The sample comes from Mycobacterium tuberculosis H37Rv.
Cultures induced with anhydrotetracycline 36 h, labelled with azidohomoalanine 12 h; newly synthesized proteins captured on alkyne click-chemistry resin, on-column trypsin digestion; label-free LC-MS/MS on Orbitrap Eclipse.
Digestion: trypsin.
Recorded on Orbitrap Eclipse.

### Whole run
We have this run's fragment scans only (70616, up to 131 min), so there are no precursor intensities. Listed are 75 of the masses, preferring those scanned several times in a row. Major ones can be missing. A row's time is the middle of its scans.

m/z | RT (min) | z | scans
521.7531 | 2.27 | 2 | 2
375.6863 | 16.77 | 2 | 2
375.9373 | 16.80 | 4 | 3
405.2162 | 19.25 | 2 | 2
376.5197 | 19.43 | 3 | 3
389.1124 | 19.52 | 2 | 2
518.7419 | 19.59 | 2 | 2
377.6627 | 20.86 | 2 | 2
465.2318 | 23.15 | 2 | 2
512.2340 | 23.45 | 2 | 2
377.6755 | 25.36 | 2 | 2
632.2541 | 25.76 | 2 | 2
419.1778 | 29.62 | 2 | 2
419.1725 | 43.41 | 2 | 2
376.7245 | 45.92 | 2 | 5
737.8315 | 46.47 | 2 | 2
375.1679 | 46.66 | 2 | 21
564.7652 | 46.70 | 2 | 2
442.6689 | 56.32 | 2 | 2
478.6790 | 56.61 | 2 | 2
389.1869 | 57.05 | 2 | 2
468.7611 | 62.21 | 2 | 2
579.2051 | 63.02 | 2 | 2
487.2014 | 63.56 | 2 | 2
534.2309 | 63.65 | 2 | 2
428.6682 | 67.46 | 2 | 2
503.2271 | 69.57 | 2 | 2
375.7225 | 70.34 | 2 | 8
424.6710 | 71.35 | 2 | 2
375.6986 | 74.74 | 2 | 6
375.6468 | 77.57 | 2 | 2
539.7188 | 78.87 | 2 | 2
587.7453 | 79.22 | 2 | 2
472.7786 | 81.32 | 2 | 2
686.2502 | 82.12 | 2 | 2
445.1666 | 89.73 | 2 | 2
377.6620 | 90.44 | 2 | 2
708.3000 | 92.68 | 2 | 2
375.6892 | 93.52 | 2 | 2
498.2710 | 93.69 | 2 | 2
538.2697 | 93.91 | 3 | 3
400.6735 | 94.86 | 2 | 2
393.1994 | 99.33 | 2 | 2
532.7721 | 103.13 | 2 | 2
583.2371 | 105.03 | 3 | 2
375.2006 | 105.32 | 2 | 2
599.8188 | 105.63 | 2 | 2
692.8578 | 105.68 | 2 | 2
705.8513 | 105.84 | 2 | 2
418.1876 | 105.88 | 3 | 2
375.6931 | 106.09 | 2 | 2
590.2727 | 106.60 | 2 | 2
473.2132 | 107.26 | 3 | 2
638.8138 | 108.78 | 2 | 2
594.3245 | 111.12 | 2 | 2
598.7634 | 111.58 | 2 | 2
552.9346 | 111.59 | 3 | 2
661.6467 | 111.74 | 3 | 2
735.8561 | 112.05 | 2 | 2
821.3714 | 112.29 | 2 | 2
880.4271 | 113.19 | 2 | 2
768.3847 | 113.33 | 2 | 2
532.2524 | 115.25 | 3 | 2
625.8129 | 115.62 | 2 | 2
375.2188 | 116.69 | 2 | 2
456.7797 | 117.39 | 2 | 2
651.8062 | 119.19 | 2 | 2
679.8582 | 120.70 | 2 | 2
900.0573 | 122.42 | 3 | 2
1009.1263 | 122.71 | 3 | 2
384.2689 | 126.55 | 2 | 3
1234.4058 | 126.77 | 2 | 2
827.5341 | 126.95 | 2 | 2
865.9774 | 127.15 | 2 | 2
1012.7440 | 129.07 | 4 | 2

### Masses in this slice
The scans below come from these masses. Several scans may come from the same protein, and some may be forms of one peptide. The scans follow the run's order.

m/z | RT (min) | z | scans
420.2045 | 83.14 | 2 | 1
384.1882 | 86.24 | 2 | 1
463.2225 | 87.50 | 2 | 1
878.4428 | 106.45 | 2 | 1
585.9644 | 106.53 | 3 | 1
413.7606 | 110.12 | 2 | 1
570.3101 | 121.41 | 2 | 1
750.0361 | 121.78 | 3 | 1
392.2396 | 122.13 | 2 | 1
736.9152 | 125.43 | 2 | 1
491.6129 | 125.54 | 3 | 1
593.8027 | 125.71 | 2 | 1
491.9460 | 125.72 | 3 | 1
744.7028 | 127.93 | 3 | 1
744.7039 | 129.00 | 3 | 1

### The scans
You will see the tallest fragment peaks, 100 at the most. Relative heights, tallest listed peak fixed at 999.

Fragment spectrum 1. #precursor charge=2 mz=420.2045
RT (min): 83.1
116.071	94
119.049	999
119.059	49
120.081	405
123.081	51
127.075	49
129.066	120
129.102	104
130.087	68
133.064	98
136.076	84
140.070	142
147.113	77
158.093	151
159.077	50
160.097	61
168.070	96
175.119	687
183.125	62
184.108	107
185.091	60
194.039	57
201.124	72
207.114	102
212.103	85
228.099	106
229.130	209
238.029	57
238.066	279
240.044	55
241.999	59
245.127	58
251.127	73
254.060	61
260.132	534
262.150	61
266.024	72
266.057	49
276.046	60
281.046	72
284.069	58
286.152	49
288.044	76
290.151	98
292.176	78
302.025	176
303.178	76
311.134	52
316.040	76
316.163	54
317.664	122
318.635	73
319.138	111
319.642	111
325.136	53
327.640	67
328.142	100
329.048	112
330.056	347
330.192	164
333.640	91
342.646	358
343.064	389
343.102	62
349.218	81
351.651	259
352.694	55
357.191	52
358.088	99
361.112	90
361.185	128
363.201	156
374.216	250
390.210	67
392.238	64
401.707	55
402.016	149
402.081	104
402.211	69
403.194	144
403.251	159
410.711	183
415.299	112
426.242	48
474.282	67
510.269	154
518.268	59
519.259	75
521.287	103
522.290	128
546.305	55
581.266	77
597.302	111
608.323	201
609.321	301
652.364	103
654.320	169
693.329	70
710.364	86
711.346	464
Matched peaks: y1 +R = 175.119, y2 +S = 262.150, y3 +T = 363.201, y4 +F = 510.269, y5 +S = 597.302, y6 +G = 654.320, y7 +G = 711.346, b2 +GA = 129.066, y2-17 = 245.127, y5-18^2 = 290.151, y7-18 = 693.329, a3 = 158.093, imm(F) = 120.081
Proposed peptide: GAGGSFTSR
How sure: confident, 99%
Protein: Probable conserved transmembrane protein (Rv2169c, O53503)

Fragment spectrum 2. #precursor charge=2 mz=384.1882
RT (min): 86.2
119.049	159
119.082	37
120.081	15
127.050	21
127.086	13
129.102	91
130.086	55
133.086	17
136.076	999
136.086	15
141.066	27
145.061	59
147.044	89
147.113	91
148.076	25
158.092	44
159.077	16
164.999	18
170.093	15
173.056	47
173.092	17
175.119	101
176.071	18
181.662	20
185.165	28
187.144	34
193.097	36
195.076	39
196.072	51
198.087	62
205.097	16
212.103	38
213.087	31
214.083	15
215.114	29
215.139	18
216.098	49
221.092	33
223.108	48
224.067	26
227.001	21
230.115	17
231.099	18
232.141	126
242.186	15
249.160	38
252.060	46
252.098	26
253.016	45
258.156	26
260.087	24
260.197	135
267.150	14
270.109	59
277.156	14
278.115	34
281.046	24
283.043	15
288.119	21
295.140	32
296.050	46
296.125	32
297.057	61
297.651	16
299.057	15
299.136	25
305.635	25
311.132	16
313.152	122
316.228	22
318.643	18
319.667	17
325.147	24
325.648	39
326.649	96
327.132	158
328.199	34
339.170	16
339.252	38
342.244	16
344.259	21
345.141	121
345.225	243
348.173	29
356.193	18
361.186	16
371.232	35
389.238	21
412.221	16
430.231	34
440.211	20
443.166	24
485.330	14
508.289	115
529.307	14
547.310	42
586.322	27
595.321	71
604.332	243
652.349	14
Matched peaks: y1 +R = 175.119, y2 +G = 232.141, y3 +L = 345.225, y4 +Y = 508.289, y5 +S = 595.321, y6 +G = 652.349, b2 +DG = 173.056, b3 +S = 260.087, y1-17 = 158.092, y2-17 = 215.114, y3-17 = 328.199, a2 = 145.061, imm(Y) = 136.076
Proposed peptide: DGSYLGR
How sure: confident, 99%
Protein: Elongation factor P (efp, P9WNM3)
Probably mixed in: YGGTEIK/2 at m/z 384.20, with y1 = 147.113, b2 = 221.092, y2 = 260.197, b3 = 278.115, y3 = 389.238, y5 = 547.310, y6 = 604.332

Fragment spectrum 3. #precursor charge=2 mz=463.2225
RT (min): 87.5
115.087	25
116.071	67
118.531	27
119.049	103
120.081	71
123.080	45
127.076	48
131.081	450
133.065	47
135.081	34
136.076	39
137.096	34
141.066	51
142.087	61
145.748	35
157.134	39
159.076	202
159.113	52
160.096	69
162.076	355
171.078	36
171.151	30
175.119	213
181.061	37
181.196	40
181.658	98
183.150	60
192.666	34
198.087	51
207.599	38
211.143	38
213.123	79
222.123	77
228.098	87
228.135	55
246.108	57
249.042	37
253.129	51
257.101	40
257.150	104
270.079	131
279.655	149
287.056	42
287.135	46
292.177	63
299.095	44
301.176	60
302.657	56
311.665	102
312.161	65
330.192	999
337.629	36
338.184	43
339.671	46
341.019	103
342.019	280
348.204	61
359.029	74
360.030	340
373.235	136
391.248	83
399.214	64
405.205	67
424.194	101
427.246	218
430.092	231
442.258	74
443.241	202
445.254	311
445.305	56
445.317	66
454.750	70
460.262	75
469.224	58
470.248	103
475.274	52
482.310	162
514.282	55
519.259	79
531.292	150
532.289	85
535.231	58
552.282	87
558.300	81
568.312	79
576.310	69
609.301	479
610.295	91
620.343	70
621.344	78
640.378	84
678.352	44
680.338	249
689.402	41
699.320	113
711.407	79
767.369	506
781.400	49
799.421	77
Matched peaks: y1 +R = 175.119, y3 +TE = 405.205, y4 +F = 552.282, y5 +G = 609.301, y6 +A = 680.338, y7 +S = 767.369, b2 +SA = 159.076, b3 +S = 246.108, y2-17 = 287.135, b2-18 = 141.066, b3-18 = 228.098, a2 = 131.081, imm(F) = 120.081
Proposed peptide: SASAGFTER
How sure: confident, 99%
Protein: Probable fatty-acid-CoA ligase FadD5 (Fatty-acid-CoA synthetase) (Fatty-acid-CoA synthase) (fadD5, O07411)

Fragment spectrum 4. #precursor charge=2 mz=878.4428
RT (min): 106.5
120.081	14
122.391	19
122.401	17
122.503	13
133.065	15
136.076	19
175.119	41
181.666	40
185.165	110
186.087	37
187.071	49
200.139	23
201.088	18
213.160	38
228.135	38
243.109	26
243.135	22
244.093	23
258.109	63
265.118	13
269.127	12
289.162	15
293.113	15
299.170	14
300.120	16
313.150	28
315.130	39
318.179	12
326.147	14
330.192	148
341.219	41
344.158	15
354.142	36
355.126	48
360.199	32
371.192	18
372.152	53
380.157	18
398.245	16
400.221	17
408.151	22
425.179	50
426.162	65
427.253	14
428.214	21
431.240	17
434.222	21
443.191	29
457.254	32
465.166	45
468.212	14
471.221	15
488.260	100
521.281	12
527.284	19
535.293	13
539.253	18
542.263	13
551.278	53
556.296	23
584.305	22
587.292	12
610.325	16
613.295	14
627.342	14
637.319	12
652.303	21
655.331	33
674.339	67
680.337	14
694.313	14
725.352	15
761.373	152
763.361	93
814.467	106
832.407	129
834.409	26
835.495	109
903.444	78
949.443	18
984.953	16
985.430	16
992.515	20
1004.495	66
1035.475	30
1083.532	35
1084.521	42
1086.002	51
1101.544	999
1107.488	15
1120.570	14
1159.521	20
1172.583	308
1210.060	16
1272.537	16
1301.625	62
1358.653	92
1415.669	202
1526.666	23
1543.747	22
Matched peaks: y1 +R = 175.119, y2 +N = 289.162, y3 +A = 360.199, y4 +A = 431.240, y5 +G = 488.260, y6 +W = 674.339, y7 +S = 761.373, y8 +A = 832.407, y9 +A = 903.444, y10 +T = 1004.495, y11 +P = 1101.544, y11^2 = 551.278, y12 +A = 1172.583, y13 +E = 1301.625, y14 +G = 1358.653, y15 +G = 1415.669, b2 +LV = 213.160, b3 +Q = 341.219, b4 +G = 398.245, b6 +GE = 584.305, y11-18 = 1083.532, y11-17 = 1084.521, y16-18^2 = 763.361, a2 = 185.165, internal QG = 186.087, internal GE = 187.071, internal VQ-28 = 200.139, internal EA = 201.088, internal VQ = 228.135, internal QGG = 243.109, internal GGE = 244.093, internal GEA = 258.109, internal GGEA = 315.130, internal QGGE = 372.152, internal PTAAS = 428.214
Proposed peptide: LVQGGEAPTAASWGAANR
How sure: confident, 99%
Protein: Glutamine synthetase (glnA2, P9WN37)

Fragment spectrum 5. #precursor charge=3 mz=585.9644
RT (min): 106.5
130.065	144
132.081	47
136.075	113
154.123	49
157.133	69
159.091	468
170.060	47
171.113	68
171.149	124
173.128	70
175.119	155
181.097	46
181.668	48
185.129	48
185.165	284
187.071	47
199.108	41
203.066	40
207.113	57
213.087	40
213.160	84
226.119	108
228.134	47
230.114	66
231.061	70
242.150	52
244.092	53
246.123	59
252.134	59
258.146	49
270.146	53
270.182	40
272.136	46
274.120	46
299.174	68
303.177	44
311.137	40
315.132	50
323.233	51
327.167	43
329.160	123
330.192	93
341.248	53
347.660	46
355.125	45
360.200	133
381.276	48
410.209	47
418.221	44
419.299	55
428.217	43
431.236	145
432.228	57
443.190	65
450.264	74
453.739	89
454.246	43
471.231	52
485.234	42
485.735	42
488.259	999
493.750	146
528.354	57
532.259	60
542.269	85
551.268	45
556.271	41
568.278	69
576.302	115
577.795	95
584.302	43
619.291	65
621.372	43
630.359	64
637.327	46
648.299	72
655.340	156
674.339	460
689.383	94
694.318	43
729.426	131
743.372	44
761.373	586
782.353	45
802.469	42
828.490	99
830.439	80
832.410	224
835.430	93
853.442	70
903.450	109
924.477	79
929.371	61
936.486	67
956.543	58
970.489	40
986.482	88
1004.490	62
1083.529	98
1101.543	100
Same neutral mass as scan 4, in a different charge state and at about the same time. Recurring here: scan 4's y5, y6, y7, y8, y9, y10, y11 and y11^2.
Matched peaks: y1 +R = 175.119, y3 +AN = 360.200, y4 +A = 431.236, y5 +G = 488.259, y6 +W = 674.339, y7 +S = 761.373, y8 +A = 832.410, y9 +A = 903.450, y10 +T = 1004.490, y11 +P = 1101.543, y11^2 = 551.268, b2 +LV = 213.160, b6 = 584.302, b7 +A = 655.340, b9 +PT = 853.442, b10 +A = 924.477, y2-17 = 272.136, y5-17 = 471.231, y6-17^2 = 329.160, y10-18 = 986.482, y10-18^2 = 493.750, y11-18 = 1083.529, y11-18^2 = 542.269, y12-18^2 = 577.795, b7-18 = 637.327, b9-18 = 835.430, a2 = 185.165, internal PT-28 = 171.113, internal PT-18 = 181.097, internal GE = 187.071, internal PT = 199.108, internal VQ = 228.134, internal AAS = 230.114, internal GGE = 244.092, internal SW-28 = 246.123, internal APT-18 = 252.134, internal APT = 270.146, internal SW = 274.120, internal GGEA = 315.132, internal PTAAS = 428.217, imm(W) = 159.091
Proposed peptide: LVQGGEAPTAASWGAANR
How sure: confident, 99%
Protein: Glutamine synthetase (glnA2, P9WN37)

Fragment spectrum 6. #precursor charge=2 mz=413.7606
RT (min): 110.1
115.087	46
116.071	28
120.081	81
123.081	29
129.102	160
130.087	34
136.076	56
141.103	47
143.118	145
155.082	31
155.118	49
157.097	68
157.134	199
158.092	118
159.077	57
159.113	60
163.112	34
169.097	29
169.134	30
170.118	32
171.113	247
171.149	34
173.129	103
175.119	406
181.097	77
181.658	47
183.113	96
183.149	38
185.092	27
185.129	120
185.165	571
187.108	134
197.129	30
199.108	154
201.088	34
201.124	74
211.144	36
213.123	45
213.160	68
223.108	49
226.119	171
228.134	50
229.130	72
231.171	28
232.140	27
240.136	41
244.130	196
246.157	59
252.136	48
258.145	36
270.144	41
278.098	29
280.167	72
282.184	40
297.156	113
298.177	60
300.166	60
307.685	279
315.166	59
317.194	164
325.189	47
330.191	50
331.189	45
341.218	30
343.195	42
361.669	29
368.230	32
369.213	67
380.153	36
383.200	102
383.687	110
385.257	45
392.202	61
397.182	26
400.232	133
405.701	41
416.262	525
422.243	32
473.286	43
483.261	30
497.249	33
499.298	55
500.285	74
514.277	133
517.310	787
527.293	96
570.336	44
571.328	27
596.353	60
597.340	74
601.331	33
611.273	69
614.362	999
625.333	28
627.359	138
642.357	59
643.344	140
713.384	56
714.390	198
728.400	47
Matched peaks: y1 +R = 175.119, y2 +A = 246.157, y3 +A = 317.194, y4 +V = 416.262, y5 +T = 517.310, y6 +P = 614.362, y6^2 = 307.685, b2 +VI = 213.160, y1-17 = 158.092, y2-17 = 229.130, y3-17 = 300.166, y5-18 = 499.298, y5-17 = 500.285, y6-18 = 596.353, y6-17 = 597.340, a2 = 185.165, internal VA-28 = 143.118, internal VA = 171.113, internal TV-28 = 173.129, internal PT-18 = 181.097, internal TV-18 = 183.113, internal IP-28 = 183.149, internal PT = 199.108, internal TV = 201.124, internal IP = 211.144, internal PTV-18 = 280.167, internal PTV = 298.177, internal TVAA = 343.195, internal PTVA = 369.213
Proposed peptide: VIPTVAAR
How sure: confident, 99%
Protein: Probable fatty-acid-CoA ligase FadD5 (Fatty-acid-CoA synthetase) (Fatty-acid-CoA synthase) (fadD5, O07411)

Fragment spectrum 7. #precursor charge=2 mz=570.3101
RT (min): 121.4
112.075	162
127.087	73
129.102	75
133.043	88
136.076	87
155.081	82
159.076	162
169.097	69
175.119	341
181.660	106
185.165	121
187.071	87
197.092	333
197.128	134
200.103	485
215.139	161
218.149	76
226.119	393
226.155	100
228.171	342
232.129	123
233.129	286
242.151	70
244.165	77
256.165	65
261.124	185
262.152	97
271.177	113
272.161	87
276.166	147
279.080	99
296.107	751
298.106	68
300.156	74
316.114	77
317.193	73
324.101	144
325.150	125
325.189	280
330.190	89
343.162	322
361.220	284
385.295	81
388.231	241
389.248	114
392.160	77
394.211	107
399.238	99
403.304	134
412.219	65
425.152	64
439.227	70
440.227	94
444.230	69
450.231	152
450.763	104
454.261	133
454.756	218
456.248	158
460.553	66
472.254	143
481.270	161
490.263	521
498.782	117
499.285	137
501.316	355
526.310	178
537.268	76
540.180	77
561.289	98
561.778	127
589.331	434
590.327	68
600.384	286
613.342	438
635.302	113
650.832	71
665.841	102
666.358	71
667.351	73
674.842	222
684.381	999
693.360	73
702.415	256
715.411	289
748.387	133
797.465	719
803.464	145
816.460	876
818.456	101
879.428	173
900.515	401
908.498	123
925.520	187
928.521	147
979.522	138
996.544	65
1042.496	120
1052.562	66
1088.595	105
Matched peaks: y1 +R = 175.119, y2 +T = 276.166, y3 +L = 389.248, y4 +H = 526.310, y5 +S = 613.342, y6 +A = 684.381, y7 +L = 797.465, y7^2 = 399.238, y8 +Q = 925.520, y9 +A = 996.544, y9^2 = 498.782, b3 +(ac)-TAQ = 343.162, b4 +L = 456.248, y6-18 = 666.358, y6-17 = 667.351, y8-17 = 908.498, y8-18^2 = 454.261, y8-17^2 = 454.756, y9-17 = 979.522, y9-17^2 = 490.263, b2-18 = 197.092, b3-18 = 325.150, b4-17 = 439.227, internal LAS = 272.161, y9^2+i = 499.285
Proposed peptide: (ac)-TAQLASHLTR
How sure: confident, 99%
Protein: Probable fatty-acid-CoA ligase FadD5 (Fatty-acid-CoA synthetase) (Fatty-acid-CoA synthase) (fadD5, O07411)

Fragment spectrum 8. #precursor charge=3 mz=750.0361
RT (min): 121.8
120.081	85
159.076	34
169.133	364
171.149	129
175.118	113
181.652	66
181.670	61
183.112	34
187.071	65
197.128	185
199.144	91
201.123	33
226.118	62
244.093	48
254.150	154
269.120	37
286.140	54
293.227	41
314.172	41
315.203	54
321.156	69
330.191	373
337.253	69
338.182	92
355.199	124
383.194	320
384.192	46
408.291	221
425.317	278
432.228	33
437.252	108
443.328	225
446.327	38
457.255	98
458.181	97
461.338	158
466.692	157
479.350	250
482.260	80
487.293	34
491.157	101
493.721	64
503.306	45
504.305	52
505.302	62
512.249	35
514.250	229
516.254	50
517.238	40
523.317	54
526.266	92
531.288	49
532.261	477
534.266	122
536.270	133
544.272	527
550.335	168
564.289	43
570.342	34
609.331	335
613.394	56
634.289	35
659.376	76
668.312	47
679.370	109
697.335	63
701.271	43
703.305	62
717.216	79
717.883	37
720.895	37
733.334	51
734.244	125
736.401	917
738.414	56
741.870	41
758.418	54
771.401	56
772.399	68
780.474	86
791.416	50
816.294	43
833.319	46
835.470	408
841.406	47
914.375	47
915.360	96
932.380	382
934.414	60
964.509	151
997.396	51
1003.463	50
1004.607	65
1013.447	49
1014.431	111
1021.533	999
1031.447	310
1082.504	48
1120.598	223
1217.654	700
Matched peaks: y1 +R = 175.118, y2 +Y = 338.182, y3 +V = 437.252, y4 +I = 550.335, y6 +GE = 736.401, y7 +V = 835.470, y8 +E = 964.509, y9 +G = 1021.533, y10 +V = 1120.598, y11 +P = 1217.654, y11^2 = 609.331, b2 +VV = 199.144, b3 +D = 314.172, b6 +QNM(ox) = 703.305, b8 +ND = 932.380, b9 +V = 1031.447, y2-17 = 321.156, b8-18 = 914.375, b8-17 = 915.360, b9-18 = 1013.447, b9-17 = 1014.431, a2 = 171.149, internal GE-28 = 159.076, internal VP-28 = 169.133, internal GE = 187.071, internal VP = 197.128, internal DQ = 244.093, internal PVG = 254.150, internal VGE = 286.140, internal PVGE = 383.194, internal PVGEV = 482.260, internal NM(ox)ND = 491.157
Proposed peptide: VVDQNM(ox)NDVPVGEVGEIVYR
How sure: confident, 99%
Protein: Probable fatty-acid-CoA ligase FadD5 (Fatty-acid-CoA synthetase) (Fatty-acid-CoA synthase) (fadD5, O07411)

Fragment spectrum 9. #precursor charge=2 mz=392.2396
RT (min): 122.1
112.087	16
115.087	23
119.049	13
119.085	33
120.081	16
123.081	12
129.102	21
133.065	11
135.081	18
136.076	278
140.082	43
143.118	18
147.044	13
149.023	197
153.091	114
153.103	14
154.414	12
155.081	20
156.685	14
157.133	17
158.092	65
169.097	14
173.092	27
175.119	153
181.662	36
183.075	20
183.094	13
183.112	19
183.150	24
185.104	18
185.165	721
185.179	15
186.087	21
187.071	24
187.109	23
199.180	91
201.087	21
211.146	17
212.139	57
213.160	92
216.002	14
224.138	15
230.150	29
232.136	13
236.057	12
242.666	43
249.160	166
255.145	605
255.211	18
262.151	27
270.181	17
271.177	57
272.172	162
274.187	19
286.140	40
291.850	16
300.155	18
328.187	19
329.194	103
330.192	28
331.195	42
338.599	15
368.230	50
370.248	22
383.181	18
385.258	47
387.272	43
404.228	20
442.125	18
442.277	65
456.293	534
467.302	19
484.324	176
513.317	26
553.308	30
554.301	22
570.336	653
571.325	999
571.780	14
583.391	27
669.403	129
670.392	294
Matched peaks: y1 +R = 175.119, y2 +P = 272.172, y3 +L = 385.258, y4 +A = 456.293, y5 +D = 571.325, y6 +V = 670.392, b2 +IV = 213.160, b3 +D = 328.187, y1-17 = 158.092, y2-17 = 255.145, y3-17 = 368.230, y5-18 = 553.308, a2 = 185.165, internal LP-28 = 183.150, internal DA = 187.071, internal LP = 211.146, internal VDA = 286.140, internal DAL = 300.155, imm(R-17) = 112.087
Proposed peptide: IVDALPR
How sure: fairly confident, 95%
Protein: Probable fatty-acid-CoA ligase FadD5 (Fatty-acid-CoA synthetase) (Fatty-acid-CoA synthase) (fadD5, O07411)
Probably mixed in: IVGAGLPR/2 at m/z 391.75, with b3 = 270.181, y4 = 442.277, y5 = 513.317, y6 = 570.336, y7 = 669.403

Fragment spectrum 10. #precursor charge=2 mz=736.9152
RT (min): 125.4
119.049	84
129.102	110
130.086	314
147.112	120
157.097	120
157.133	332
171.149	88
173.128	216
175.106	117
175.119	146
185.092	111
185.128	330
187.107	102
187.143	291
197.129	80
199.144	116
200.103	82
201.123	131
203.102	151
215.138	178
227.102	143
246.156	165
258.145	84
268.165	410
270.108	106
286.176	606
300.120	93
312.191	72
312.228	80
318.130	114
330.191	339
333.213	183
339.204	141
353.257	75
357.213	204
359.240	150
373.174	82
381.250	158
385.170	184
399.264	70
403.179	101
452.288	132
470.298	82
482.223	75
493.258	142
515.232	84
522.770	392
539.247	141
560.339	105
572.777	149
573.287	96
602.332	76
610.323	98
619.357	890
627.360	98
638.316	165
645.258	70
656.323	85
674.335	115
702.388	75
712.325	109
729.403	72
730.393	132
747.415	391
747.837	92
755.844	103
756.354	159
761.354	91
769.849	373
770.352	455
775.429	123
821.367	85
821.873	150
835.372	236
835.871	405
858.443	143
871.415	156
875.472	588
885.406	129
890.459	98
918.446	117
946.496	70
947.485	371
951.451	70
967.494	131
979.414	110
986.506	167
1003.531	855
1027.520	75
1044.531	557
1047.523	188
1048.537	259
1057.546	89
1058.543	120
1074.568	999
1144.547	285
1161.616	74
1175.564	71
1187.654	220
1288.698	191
Matched peaks: y1 +R = 175.119, y2 +A = 246.156, y3 +L = 359.240, y5 +PY = 619.357, y6 +Q = 747.415, y7 +Q = 875.472, y8 +Q = 1003.531, y9 +A = 1074.568, y10 +L = 1187.654, y11 +T = 1288.698, b2 +AL = 185.128, b3 +T = 286.176, b4 +L = 399.264, b5 +A = 470.298, y5-17 = 602.332, y6-17 = 730.393, y7-17 = 858.443, y8-17 = 986.506, y9-17 = 1057.546, b3-18 = 268.165, b4-18 = 381.250, b5-18 = 452.288, a2 = 157.133
Proposed peptide: ALTLAQQQPYLAR
How sure: confident, 99%
Protein: Probable fatty-acid-CoA ligase FadD5 (Fatty-acid-CoA synthetase) (Fatty-acid-CoA synthase) (fadD5, O07411)

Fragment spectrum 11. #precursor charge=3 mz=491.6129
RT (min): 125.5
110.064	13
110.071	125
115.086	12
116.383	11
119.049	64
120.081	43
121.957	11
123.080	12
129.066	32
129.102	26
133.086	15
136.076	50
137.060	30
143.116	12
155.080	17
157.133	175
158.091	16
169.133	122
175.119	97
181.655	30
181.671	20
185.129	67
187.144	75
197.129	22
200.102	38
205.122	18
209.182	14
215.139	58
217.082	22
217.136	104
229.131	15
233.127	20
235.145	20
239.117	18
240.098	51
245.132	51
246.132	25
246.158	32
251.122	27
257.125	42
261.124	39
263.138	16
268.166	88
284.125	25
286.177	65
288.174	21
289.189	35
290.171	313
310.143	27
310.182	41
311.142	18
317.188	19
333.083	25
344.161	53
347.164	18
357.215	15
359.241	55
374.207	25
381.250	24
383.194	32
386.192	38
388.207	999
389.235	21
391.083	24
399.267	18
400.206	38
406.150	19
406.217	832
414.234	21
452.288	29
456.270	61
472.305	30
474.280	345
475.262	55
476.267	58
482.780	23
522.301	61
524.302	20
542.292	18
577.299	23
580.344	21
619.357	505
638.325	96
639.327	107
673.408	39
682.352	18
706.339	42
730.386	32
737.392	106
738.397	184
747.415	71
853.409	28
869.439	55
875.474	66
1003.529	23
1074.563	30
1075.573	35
Same neutral mass as scan 10, in a different charge state and at about the same time. Shared peaks include that scan's y1, y2, y3, y5, y6, y7, y8 and y9.
Matched peaks: y1 +R = 175.119, y2 +A = 246.158, y3 +L = 359.241, y4 +Y = 522.301, y5 +P = 619.357, y5^2 = 310.182, y6 +Q = 747.415, y6^2 = 374.207, y7 +Q = 875.474, y8 +Q = 1003.529, y9 +A = 1074.563, b2 +AL = 185.129, b3 +T = 286.177, y1-17 = 158.091, y2-17 = 229.131, y6-17 = 730.386, b3-18 = 268.166, b4-18 = 381.250, b5-18 = 452.288, b6-18 = 580.344, a2 = 157.133, internal TLAQ = 414.234, imm(Y) = 136.076, y9+i = 1075.573
Proposed peptide: ALTLAQQQPYLAR
How sure: confident, 99%
Protein: Probable fatty-acid-CoA ligase FadD5 (Fatty-acid-CoA synthetase) (Fatty-acid-CoA synthase) (fadD5, O07411)

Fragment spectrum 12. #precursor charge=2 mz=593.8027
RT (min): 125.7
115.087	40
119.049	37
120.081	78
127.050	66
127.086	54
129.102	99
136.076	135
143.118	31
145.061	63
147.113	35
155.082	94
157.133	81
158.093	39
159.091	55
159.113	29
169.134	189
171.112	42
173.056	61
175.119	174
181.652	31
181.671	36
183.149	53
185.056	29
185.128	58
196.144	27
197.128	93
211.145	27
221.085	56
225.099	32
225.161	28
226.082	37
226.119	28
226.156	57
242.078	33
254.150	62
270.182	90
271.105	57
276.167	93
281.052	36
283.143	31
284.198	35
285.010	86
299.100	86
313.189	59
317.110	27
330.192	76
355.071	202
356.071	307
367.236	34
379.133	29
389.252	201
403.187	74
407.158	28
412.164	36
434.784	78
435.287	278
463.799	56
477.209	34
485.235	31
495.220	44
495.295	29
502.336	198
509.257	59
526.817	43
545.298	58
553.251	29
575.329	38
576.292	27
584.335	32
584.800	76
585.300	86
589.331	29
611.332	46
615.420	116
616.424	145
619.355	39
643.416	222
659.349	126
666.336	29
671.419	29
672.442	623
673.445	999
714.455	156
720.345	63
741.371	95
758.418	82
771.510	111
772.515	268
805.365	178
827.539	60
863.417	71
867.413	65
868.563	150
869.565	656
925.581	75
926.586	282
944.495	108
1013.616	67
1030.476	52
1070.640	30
Matched peaks: y1 +R = 175.119, y4 +QLE = 545.298, y5 +N = 659.349, y6 +V = 758.418, y7 +W = 944.495, y1-17 = 158.093, b2-18 = 225.099, b2-17 = 226.082, b3-17 = 412.164, prec-18^2 = 584.800, imm(W) = 159.091, prec-18^2+i = 585.300
Proposed peptide: QNWVNQLER
How sure: fairly confident, 90%
Protein: Probable fatty-acid-CoA ligase FadD5 (Fatty-acid-CoA synthetase) (Fatty-acid-CoA synthase) (fadD5, O07411)

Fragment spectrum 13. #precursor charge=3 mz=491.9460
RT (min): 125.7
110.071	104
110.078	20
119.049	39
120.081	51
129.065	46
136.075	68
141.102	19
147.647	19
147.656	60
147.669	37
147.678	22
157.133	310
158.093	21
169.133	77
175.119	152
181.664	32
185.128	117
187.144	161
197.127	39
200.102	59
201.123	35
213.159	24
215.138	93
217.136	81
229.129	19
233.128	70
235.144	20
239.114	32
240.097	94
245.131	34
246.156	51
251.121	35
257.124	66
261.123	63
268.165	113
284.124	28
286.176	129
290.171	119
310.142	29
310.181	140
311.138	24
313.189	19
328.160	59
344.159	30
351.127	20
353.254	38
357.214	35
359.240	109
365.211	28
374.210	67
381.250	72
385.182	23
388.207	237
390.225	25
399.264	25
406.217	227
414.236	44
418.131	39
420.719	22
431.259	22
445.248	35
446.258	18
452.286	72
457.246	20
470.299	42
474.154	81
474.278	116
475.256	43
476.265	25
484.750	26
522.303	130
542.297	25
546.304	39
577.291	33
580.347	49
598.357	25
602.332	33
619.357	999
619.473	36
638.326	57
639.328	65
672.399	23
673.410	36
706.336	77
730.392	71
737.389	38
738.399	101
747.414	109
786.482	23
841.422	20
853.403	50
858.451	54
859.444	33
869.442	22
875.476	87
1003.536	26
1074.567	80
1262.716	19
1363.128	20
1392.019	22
Matched peaks: y1 +R = 175.119, y2 +A = 246.156, y3 +L = 359.240, y4 +Y = 522.303, y5 +P = 619.357, y5^2 = 310.181, y6 +Q = 747.414, y6^2 = 374.210, y7 +Q = 875.476, y8 +Q = 1003.536, y9 +A = 1074.567, b2 +AL = 185.128, b3 +T = 286.176, b4 +L = 399.264, b5 +A = 470.299, b6 +Q = 598.357, y1-17 = 158.093, y2-17 = 229.129, y5-17 = 602.332, y6-17 = 730.392, y7-17 = 858.451, b3-18 = 268.165, b4-18 = 381.250, b5-18 = 452.286, b6-18 = 580.347, a2 = 157.133, internal LT-28 = 187.144, internal LT-18 = 197.127, internal AQ = 200.102, internal LT = 215.138, internal PY-28 = 233.128, internal QQ = 257.124, internal PY = 261.123, internal LAQ = 313.189, internal AQQ = 328.160, internal QQQ = 385.182, internal TLAQ = 414.236, imm(Y) = 136.075
Proposed peptide: ALTLAQQQPYLAR with an M+1 precursor
How sure: confident, 99%
Protein: Probable fatty-acid-CoA ligase FadD5 (Fatty-acid-CoA synthetase) (Fatty-acid-CoA synthase) (fadD5, O07411)

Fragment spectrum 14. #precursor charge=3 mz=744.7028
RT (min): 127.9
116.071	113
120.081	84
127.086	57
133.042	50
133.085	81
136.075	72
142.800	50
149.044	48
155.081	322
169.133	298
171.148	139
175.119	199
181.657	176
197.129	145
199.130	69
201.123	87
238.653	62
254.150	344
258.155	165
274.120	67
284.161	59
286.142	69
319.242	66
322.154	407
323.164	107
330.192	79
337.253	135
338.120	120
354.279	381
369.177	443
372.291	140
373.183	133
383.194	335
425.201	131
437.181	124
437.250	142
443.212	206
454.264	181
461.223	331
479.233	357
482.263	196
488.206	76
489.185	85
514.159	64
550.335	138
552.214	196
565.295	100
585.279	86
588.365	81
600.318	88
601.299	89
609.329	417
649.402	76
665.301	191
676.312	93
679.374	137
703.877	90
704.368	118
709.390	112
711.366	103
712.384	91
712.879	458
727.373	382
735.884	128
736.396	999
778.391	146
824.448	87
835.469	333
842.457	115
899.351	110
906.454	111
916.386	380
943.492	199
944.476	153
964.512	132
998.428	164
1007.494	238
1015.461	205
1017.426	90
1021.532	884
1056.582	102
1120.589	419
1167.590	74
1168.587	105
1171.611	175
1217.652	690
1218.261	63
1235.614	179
Compared with scan 8, this peptide measures about 16.00 Da lighter. Recurring here: scan 8's y4, y6, y7, y8, y9, y10, y11 and y11^2. Moved by the same mass: scan 8's b8 to 916.386, b9 to 1015.461.
Matched peaks: y1 +R = 175.119, y3 +VY = 437.250, y4 +I = 550.335, y5 +E = 679.374, y6 +G = 736.396, y7 +V = 835.469, y8 +E = 964.512, y9 +G = 1021.532, y10 +V = 1120.589, y11 +P = 1217.652, y11^2 = 609.329, b8 = 916.386, b9 +V = 1015.461, y11-18^2 = 600.318, b4-17 = 425.201, b8-17 = 899.351, b9-17 = 998.428, a2 = 171.148, internal PVG = 254.150, internal PVGE = 383.194, internal PVGEV = 482.263, imm(Y) = 136.075
Proposed peptide: VVDQNMNDVPVGEVGEIVYR
How sure: confident, 99%
Protein: Probable fatty-acid-CoA ligase FadD5 (Fatty-acid-CoA synthetase) (Fatty-acid-CoA synthase) (fadD5, O07411)

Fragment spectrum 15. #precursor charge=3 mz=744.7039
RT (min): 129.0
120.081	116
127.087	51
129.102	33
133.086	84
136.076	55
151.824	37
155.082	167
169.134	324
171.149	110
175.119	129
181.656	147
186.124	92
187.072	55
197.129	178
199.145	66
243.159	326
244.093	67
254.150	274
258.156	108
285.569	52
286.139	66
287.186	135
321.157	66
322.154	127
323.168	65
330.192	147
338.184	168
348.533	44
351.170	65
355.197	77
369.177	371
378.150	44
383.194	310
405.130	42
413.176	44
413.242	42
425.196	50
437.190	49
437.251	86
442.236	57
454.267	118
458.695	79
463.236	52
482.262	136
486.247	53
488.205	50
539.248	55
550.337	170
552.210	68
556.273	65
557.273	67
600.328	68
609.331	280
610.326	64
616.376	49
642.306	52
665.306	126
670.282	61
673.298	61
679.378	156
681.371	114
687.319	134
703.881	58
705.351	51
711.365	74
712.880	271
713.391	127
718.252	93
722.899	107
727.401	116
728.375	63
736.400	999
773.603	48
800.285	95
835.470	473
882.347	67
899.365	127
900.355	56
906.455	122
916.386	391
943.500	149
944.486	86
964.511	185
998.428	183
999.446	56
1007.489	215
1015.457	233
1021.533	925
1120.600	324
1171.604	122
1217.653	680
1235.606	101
The same precursor as scan 14. Recurring here: scan 14's y5, y6, y7, y8, y9, y10, y11 and y11^2.
Matched peaks: y1 +R = 175.119, y2 +Y = 338.184, y3 +V = 437.251, y4 +I = 550.337, y5 +E = 679.378, y6 +G = 736.400, y7 +V = 835.470, y8 +E = 964.511, y9 +G = 1021.533, y10 +V = 1120.600, y11 +P = 1217.653, y11^2 = 609.331, b2 +VV = 199.145, b5 +DQN = 556.273, b6 +M = 687.319, b8 +ND = 916.386, b9 +V = 1015.457, y2-17 = 321.157, y11-18^2 = 600.328, b5-17 = 539.248, b6-17 = 670.282, b8-17 = 899.365, b9-17 = 998.428, a2 = 171.149, internal VP-28 = 169.134, internal GE = 187.072, internal VP = 197.129, internal DQ = 244.093, internal PVG = 254.150, internal VGE = 286.139, internal PVGE = 383.194, internal PVGEV = 482.262, imm(Y) = 136.076
Proposed peptide: VVDQNMNDVPVGEVGEIVYR
How sure: confident, 99%
Protein: Probable fatty-acid-CoA ligase FadD5 (Fatty-acid-CoA synthetase) (Fatty-acid-CoA synthase) (fadD5, O07411)

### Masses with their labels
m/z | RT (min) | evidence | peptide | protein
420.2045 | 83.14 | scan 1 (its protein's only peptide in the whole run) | GAGGSFTSR | Probable conserved transmembrane protein (O53503) (rests on one peptide)
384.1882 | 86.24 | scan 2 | DGSYLGR | efp
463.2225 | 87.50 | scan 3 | SASAGFTER | fadD5
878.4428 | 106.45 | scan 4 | LVQGGEAPTAASWGAANR | glnA2
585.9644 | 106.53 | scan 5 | LVQGGEAPTAASWGAANR | glnA2
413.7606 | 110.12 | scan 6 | VIPTVAAR | fadD5
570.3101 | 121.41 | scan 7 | (ac)-TAQLASHLTR | fadD5
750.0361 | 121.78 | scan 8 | VVDQNM(ox)NDVPVGEVGEIVYR | fadD5
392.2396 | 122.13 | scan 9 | IVDALPR | fadD5
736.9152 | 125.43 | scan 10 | ALTLAQQQPYLAR | fadD5
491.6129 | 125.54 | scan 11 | ALTLAQQQPYLAR | fadD5
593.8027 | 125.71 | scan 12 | QNWVNQLER | fadD5
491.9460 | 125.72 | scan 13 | ALTLAQQQPYLAR with an M+1 precursor | fadD5
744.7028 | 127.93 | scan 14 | VVDQNMNDVPVGEVGEIVYR | fadD5
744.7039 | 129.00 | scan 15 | VVDQNMNDVPVGEVGEIVYR | fadD5

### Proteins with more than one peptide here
- Scans 3, 6, 7, 8, 9, 10, 11, 12, 13, 14 and 15: 7 peptides of Probable fatty-acid-CoA ligase FadD5 (Fatty-acid-CoA synthetase) (Fatty-acid-CoA synthase) (fadD5, O07411). These scans cover residues 2-24, 26-34, 359-386, 508-514 and 539-547 of its 554 residues.